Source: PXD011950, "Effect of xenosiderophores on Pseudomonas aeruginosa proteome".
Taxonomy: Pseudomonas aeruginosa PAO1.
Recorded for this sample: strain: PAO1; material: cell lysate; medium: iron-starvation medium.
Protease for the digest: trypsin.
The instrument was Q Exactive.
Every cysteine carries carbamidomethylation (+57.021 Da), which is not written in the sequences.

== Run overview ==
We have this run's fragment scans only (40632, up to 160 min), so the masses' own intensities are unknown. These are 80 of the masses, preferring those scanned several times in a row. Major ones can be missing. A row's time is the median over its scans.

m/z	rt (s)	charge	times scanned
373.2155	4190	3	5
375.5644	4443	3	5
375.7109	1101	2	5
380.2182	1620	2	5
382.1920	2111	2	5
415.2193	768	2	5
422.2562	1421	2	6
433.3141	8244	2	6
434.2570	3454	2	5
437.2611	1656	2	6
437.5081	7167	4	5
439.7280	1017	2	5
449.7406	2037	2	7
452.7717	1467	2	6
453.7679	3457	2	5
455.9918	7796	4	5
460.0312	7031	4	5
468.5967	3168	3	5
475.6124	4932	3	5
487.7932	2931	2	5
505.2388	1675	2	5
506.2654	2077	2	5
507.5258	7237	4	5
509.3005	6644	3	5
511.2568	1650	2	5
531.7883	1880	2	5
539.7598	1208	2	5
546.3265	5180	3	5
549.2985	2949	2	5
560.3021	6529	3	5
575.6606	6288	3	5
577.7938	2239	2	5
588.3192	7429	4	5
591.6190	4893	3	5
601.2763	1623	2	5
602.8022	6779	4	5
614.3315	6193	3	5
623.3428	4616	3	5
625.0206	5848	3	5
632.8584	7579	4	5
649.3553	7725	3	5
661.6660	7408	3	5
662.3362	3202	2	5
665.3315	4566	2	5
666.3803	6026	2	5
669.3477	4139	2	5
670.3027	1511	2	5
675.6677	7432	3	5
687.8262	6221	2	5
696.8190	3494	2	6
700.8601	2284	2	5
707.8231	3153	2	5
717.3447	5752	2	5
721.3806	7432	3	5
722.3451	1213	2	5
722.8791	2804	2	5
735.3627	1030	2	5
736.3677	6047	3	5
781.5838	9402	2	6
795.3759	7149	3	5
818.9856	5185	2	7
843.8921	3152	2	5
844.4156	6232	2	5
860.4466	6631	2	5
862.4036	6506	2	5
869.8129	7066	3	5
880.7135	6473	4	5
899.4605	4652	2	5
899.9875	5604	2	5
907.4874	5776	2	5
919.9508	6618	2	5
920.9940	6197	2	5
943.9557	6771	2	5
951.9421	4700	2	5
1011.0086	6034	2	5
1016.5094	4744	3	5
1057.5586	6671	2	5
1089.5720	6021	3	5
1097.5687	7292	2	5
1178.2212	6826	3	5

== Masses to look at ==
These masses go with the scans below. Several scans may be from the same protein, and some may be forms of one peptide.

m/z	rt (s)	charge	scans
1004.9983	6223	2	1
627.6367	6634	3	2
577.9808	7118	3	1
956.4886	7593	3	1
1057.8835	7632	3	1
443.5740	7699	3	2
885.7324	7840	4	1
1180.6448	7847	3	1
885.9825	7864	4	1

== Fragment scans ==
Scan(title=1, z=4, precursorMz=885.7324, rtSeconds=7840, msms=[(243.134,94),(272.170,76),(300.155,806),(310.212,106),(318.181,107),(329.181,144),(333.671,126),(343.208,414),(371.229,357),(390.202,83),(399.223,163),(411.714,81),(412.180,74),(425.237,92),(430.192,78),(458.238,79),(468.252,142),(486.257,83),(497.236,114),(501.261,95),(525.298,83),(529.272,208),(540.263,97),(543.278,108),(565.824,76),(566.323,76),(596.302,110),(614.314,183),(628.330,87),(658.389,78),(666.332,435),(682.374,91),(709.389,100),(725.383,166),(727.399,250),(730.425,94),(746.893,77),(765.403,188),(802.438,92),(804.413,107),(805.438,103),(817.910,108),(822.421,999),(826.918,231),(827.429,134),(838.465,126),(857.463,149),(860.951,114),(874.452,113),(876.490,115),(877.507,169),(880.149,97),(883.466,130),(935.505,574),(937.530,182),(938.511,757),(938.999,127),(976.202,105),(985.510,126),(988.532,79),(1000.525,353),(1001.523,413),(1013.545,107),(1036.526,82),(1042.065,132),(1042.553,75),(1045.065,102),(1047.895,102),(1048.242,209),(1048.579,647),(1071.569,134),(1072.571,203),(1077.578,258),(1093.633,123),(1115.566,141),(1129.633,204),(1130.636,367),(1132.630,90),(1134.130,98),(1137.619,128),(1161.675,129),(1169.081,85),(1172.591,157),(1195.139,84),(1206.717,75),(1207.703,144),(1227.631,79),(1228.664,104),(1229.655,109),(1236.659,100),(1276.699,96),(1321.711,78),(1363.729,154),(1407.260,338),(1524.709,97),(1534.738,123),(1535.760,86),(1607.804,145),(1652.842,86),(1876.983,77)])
Putative peptide: LADVSQLPVLDDGKLVGVIDESDILLGVHADAPR
Probability correct: 0.99
Competing matches: n/a
Protein: Cysteine synthase B (PA0399, Q9I6A1)
Marked peaks:
ion	m/z
y2	272.170
y3	343.208
y4	458.238
y5	529.272
y6	666.332
y6 2+	333.671
y7	765.403
y8	822.421
y8 2+	411.714
y9	935.505
y9 2+	468.252
y10	1048.579
y11	1161.675
y12	1276.699
y13	1363.729
y13 2+	682.374
y14 2+	746.893
y15	1607.804
y15 2+	804.413
y16 2+	860.951
y18	1876.983
y18 2+	938.999
y19 2+	988.532
y20 2+	1045.065
y22 2+	1137.619
y23 2+	1195.139
y27 2+	1407.260
y27 3+	938.511
y28 3+	976.202
y30 3+	1047.895
y33 4+	857.463
b3	300.155
b4	399.223
b5	486.257
b6	614.314
b7	727.399
b6-H2O	596.302
b7-H2O	709.389
a4	371.229
int LPV	310.212
int SQL	329.181
int PVLD	425.237
int DVSQ	430.192
int PVLDD	540.263
Apparently also in the isolation window: GFIYVDDHCKTSVPGVFAIGDVVR (3+, m/z 884.45): b3 318.181, y6 658.389, y8 876.490, y11 1129.633

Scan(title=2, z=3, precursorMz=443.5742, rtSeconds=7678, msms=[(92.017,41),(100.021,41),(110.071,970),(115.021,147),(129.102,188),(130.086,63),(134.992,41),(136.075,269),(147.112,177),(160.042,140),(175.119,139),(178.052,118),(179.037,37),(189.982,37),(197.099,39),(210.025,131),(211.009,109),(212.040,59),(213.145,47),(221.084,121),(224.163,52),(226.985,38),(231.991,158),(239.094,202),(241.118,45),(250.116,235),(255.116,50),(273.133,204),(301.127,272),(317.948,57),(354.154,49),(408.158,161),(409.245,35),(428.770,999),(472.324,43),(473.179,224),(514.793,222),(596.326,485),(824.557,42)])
Putative peptide: HYGDLRDIIAR
Probability correct: 0.99
Competing matches: n/a
Protein: Cysteine synthase B (PA0399, Q9I6A1)
Marked peaks:
ion	m/z
y1	175.119
y4	472.324
y7 2+	428.770
y9 2+	514.793
y10 2+	596.326
b2	301.127
b4	473.179
a2	273.133
imm H	110.071
imm Y	136.075

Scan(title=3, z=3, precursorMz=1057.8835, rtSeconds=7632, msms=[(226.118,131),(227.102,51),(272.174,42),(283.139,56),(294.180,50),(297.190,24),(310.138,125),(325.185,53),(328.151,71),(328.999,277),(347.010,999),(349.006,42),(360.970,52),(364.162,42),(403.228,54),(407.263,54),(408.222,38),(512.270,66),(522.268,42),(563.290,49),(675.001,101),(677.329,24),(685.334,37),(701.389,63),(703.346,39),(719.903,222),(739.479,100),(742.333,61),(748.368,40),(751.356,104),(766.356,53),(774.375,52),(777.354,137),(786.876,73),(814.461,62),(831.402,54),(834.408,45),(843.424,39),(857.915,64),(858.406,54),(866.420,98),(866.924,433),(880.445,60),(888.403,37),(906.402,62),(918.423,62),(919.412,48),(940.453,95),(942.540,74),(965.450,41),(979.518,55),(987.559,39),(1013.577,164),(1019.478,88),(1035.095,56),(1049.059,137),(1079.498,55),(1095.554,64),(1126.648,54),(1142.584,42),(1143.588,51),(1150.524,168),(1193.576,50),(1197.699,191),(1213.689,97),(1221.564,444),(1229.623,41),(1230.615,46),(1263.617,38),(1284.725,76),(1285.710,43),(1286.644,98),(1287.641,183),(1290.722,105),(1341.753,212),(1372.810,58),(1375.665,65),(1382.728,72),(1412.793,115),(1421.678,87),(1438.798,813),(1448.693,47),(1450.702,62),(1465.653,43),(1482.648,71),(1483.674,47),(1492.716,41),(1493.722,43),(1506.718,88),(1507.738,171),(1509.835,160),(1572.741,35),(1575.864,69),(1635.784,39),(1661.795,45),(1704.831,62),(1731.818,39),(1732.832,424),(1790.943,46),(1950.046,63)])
Putative peptide: FRDAVSSAMNAAPETLAPGASLAQLQAVLDR selected as M+1
Probability correct: 0.99
Competing matches: n/a
Protein: Cysteine synthase B (PA0399, Q9I6A1)
Marked peaks:
ion	m/z
y3	403.228
y6	701.389
y8	942.540
y9	1013.577
y10	1126.648
y11	1213.689
y12	1284.725
y13	1341.753
y14	1438.798
y14 2+	719.903
y15	1509.835
y19	1950.046
b8	834.408
b9	965.450
b10	1079.498
b11	1150.524
b12	1221.564
b16	1661.795
b16 2+	831.402
b17	1732.832
b17 2+	866.924
b17-H2O 2+	857.915
b17-NH3 2+	858.406
a12	1193.576
a17	1704.831
int APG	226.118
int PET-H2O	310.138
int PET	328.151
int PETLA	512.270

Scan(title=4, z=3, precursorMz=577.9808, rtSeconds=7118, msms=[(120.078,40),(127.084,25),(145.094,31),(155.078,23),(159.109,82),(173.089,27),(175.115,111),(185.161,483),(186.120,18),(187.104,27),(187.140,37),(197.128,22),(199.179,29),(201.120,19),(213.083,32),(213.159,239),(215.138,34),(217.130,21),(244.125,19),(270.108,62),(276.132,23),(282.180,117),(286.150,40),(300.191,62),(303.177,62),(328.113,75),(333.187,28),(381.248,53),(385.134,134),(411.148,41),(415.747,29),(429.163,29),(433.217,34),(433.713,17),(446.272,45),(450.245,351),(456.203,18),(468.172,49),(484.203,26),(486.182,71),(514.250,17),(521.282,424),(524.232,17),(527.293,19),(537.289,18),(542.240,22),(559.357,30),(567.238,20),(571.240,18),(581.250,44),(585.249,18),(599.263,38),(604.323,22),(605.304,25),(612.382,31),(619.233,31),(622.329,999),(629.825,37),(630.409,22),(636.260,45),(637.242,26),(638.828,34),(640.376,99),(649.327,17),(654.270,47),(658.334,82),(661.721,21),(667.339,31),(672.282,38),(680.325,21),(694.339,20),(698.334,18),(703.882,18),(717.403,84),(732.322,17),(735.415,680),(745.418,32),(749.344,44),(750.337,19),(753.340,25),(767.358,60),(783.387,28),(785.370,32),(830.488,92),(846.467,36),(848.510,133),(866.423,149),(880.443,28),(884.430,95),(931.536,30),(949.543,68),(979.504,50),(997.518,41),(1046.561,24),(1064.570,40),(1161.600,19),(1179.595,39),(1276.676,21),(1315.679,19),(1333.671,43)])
Putative peptide: VISVGPDDTLLTAFQR
Probability correct: 0.99
Competing matches: n/a
Protein: Cysteine synthase B (PA0399, Q9I6A1)
Marked peaks:
ion	m/z
y2	303.177
y3	450.245
y4	521.282
y5	622.329
y6	735.415
y8	949.543
y9	1064.570
y10	1179.595
y11 2+	638.828
y12	1333.671
y12 2+	667.339
b2	213.159
b3	300.191
b8	783.387
b9	884.430
b10	997.518
y2-NH3	286.150
y3-NH3	433.217
y5-H2O	604.323
y5-NH3	605.304
y6-H2O	717.403
y7-H2O	830.488
y7-H2O 2+	415.747
y8-H2O	931.536
y9-H2O	1046.561
y11-H2O 2+	629.825
y12-H2O 2+	658.334
b3-H2O	282.180
b4-H2O	381.248
b9-H2O	866.423
b10-H2O	979.504
int TL-H2O	197.128
int TL	215.138
int GPD	270.108
int FQ	276.132
int PDD	328.113
int GPDD	385.134
int PDDT	429.163
int PDDTL	542.240
Apparently also in the isolation window: LREAGLPFTDALLASR (3+, m/z 577.33): y3 333.187, y4 446.272, b5 527.293, y5 559.357, b6 640.376, y7 745.418, y8 846.467

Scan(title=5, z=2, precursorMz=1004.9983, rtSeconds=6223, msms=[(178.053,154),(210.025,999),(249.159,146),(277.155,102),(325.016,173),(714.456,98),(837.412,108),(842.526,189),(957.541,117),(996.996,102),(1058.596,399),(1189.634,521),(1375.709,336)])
Putative peptide: IYNDQWMTDQGLLQRK
Probability correct: 0.90
Competing matches: n/a
Protein: Cysteine synthase B (PA0399, Q9I6A1)
Marked peaks:
ion	m/z
y6	714.456
y7	842.526
y8	957.541
y9	1058.596
y10	1189.634
y11	1375.709
b2	277.155
a2	249.159

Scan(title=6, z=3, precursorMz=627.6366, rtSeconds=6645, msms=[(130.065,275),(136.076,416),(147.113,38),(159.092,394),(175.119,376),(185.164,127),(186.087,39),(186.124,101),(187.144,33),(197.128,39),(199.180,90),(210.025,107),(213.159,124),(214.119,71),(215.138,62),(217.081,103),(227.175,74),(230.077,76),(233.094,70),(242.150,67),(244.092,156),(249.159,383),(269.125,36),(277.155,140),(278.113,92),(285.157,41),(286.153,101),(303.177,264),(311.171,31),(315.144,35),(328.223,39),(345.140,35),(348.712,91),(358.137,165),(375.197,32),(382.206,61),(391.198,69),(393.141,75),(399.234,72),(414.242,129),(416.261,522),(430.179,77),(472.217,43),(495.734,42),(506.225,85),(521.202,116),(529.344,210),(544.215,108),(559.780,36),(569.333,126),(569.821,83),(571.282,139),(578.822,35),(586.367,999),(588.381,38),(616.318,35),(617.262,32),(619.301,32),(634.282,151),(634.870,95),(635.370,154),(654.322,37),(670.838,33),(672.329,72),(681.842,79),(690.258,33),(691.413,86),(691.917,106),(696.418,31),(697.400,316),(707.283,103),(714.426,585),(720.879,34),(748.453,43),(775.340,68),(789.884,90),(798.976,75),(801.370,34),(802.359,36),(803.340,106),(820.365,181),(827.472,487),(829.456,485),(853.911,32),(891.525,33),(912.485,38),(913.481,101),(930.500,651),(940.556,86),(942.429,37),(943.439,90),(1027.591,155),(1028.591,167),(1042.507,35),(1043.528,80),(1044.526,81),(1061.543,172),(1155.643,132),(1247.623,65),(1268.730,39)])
Compared with scan 5, the neutral mass is about 128.09 Da lighter. The peaks in common include that scan's b2. Moved by the same mass: scan 5's y6 to 586.367 (y5 here), y7 to 714.426 (y6 here), y8 to 829.456 (y7 here), y9 to 930.500 (y8 here), y10 to 1061.543 (y9 here).
Putative peptide: IYNDQWMTDQGLLQR
Probability correct: 0.99
Competing matches: n/a
Protein: Cysteine synthase B (PA0399, Q9I6A1)
Marked peaks:
ion	m/z
y1	175.119
y2	303.177
y3	416.261
y4	529.344
y5	586.367
y6	714.426
y7	829.456
y8	930.500
y9	1061.543
y10	1247.623
b2	277.155
b3	391.198
b4	506.225
b5	634.282
b6	820.365
y2-NH3	286.153
y3-NH3	399.234
y6-NH3	697.400
y8-H2O	912.485
y8-NH3	913.481
y9-H2O	1043.528
b5-NH3	617.262
b6-H2O	802.359
b6-NH3	803.340
a2	249.159
int QG	186.087
int LL-CO	199.180
int TD	217.081
int LL	227.175
int ND	230.077
int MT	233.094
int LQ	242.150
int DQ	244.092
int YN	278.113
int QW	315.144
int TDQ	345.140
int NDQ	358.137
int YND	393.141
int YNDQ	521.202
int NDQW	544.215
imm Y	136.076
imm W	159.092
y9-H2O 13C	1044.526

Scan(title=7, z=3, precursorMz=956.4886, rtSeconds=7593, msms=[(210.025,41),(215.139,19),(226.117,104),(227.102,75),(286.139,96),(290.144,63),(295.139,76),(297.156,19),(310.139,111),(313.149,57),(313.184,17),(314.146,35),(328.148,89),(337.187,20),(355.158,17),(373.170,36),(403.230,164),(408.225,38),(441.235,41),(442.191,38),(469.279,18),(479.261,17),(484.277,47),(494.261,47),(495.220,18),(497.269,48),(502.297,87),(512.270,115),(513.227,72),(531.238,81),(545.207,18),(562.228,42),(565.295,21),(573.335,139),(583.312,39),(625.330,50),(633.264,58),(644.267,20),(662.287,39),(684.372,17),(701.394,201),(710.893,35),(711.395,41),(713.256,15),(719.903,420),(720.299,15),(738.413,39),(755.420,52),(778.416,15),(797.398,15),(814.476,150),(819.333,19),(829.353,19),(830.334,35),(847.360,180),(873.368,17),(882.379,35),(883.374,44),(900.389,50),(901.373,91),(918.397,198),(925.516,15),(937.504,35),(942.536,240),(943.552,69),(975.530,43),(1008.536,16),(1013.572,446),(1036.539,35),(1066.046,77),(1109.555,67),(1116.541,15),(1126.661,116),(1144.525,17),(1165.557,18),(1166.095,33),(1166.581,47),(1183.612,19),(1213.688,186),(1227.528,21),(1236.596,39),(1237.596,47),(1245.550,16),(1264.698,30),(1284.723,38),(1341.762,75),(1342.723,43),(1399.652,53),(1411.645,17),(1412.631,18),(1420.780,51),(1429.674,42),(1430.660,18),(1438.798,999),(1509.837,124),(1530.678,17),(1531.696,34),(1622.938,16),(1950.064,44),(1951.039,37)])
Putative peptide: DAVSSAMNAAPETLAPGASLAQLQAVLDR
Probability correct: 0.99
Competing matches: n/a
Protein: Cysteine synthase B (PA0399, Q9I6A1)
Marked peaks:
ion	m/z
y2	290.144
y3	403.230
y4	502.297
y5	573.335
y6	701.394
y7	814.476
y8	942.536
y9	1013.572
y10	1126.661
y11	1213.688
y12	1284.723
y14	1438.798
y14 2+	719.903
y15	1509.837
y15 2+	755.420
y19	1950.064
y19 2+	975.530
b3	286.139
b4	373.170
b6	531.238
b7	662.287
b9	847.360
b10	918.397
b13	1245.550
y6-NH3	684.372
y8-NH3	925.516
y14-H2O	1420.780
y14-H2O 2+	710.893
y14-NH3 2+	711.395
b4-H2O	355.158
b5-H2O	442.191
b6-H2O	513.227
b7-H2O	644.267
b9-H2O	829.353
b9-NH3	830.334
b10-H2O	900.389
b10-NH3	901.373
b13-H2O	1227.528
b15-H2O	1411.645
b15-NH3	1412.631
int TL	215.139
int APG	226.117
int PE	227.102
int APGA	297.156
int PET-H2O	310.139
int PGAS	313.149
int PET	328.148
int PETL	441.235
int PGASLA	497.269
int PETLA	512.270

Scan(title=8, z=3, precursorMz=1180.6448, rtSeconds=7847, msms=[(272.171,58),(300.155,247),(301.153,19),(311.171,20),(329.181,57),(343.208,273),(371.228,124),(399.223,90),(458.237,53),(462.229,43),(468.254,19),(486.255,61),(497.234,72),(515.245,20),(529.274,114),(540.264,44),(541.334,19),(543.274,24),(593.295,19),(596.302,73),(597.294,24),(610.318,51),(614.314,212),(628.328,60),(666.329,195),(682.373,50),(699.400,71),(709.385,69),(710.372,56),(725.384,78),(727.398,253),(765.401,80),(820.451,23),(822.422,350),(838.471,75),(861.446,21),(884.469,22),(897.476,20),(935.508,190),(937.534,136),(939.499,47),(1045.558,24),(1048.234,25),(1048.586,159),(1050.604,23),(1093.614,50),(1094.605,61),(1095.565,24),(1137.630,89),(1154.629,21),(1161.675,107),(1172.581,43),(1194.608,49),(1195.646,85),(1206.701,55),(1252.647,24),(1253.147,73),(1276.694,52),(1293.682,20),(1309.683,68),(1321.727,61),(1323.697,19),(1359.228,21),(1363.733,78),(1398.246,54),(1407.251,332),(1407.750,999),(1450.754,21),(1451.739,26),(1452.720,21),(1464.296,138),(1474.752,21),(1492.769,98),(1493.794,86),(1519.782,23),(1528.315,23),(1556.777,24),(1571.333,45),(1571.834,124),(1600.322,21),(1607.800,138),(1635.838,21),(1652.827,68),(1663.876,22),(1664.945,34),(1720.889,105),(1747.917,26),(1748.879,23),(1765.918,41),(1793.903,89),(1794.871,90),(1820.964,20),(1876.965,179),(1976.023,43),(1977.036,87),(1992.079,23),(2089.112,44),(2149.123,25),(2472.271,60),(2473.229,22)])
The same neutral mass as scan 1, in a different charge state and at about the same time. The peaks in common include that scan's y11, y12, y13, y13 2+, y15, y18, y22 2+ and y27 2+.
Putative peptide: LADVSQLPVLDDGKLVGVIDESDILLGVHADAPR
Probability correct: 0.90
Competing matches: n/a
Protein: Cysteine synthase B (PA0399, Q9I6A1)
Marked peaks:
ion	m/z
y2	272.171
y3	343.208
y4	458.237
y5	529.274
y6	666.329
y7	765.401
y8	822.422
y9	935.508
y9 2+	468.254
y10	1048.586
y11	1161.675
y12	1276.694
y13	1363.733
y13 2+	682.373
y14	1492.769
y15	1607.800
y16	1720.889
y18	1876.965
y19	1976.023
y20	2089.112
y22 2+	1137.630
y24 2+	1252.647
y27 2+	1407.251
y30 2+	1571.333
b3	300.155
b4	399.223
b5	486.255
b6	614.314
b7	727.398
b13	1323.697
y14-H2O	1474.752
y27-H2O 2+	1398.246
b6-H2O	596.302
b6-NH3	597.294
b7-H2O	709.385
b7-NH3	710.372
a4	371.228
a7	699.400
int DGK	301.153
int SQL-H2O	311.171
int SQL	329.181
int PVLDD	540.264
y27 2+ 13C	1407.750
y30 2+ 13C	1571.834
y19 13C	1977.036

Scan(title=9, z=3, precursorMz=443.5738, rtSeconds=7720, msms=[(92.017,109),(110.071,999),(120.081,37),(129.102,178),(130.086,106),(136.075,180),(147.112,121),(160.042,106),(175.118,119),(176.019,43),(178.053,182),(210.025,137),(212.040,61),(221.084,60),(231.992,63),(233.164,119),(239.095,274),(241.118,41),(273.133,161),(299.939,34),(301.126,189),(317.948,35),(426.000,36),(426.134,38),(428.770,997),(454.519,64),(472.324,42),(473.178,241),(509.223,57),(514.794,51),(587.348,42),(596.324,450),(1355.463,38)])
Same precursor as scan 2. Recurring here: that scan's b2, b4, y1, y4, y7 2+, y9 2+ and y10 2+.
Putative peptide: HYGDLRDIIAR
Probability correct: 0.99
Competing matches: n/a
Protein: Cysteine synthase B (PA0399, Q9I6A1)
Marked peaks:
ion	m/z
y1	175.118
y4	472.324
y5	587.348
y7 2+	428.770
y9 2+	514.794
y10 2+	596.324
b2	301.126
b4	473.178
a2	273.133
imm H	110.071
imm Y	136.075

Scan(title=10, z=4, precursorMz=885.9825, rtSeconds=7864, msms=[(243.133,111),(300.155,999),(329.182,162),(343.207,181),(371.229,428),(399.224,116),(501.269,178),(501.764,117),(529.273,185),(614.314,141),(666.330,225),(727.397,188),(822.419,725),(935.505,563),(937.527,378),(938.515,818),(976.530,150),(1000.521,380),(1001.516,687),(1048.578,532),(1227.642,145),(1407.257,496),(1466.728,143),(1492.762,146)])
Putative peptide: LADVSQLPVLDDGKLVGVIDESDILLGVHADAPR selected as M+1
Probability correct: 0.90
Competing matches: n/a
Protein: Cysteine synthase B (PA0399, Q9I6A1)
Marked peaks:
ion	m/z
y3	343.207
y5	529.273
y6	666.330
y8	822.419
y9	935.505
y10	1048.578
y14	1492.762
y27 2+	1407.257
y27 3+	938.515
b3	300.155
b4	399.224
b6	614.314
b7	727.397
a4	371.229
int SQL	329.182

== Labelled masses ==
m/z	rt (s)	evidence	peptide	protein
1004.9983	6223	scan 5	IYNDQWMTDQGLLQRK	Cysteine synthase B (Q9I6A1)
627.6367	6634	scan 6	IYNDQWMTDQGLLQR	Cysteine synthase B (Q9I6A1)
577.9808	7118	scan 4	VISVGPDDTLLTAFQR	Cysteine synthase B (Q9I6A1)
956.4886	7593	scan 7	DAVSSAMNAAPETLAPGASLAQLQAVLDR	Cysteine synthase B (Q9I6A1)
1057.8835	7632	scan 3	FRDAVSSAMNAAPETLAPGASLAQLQAVLDR selected as M+1	Cysteine synthase B (Q9I6A1)
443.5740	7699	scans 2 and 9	HYGDLRDIIAR	Cysteine synthase B (Q9I6A1)
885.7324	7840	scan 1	LADVSQLPVLDDGKLVGVIDESDILLGVHADAPR	Cysteine synthase B (Q9I6A1)
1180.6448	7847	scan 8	LADVSQLPVLDDGKLVGVIDESDILLGVHADAPR	Cysteine synthase B (Q9I6A1)
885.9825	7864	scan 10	LADVSQLPVLDDGKLVGVIDESDILLGVHADAPR selected as M+1	Cysteine synthase B (Q9I6A1)

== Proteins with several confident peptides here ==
- Scans 1, 2, 3, 4, 5, 6, 7, 8, 9 and 10: 7 peptides of Cysteine synthase B (PA0399, Q9I6A1). These scans cover residues 312-338, 345-360 and 363-427 of its 457 residues.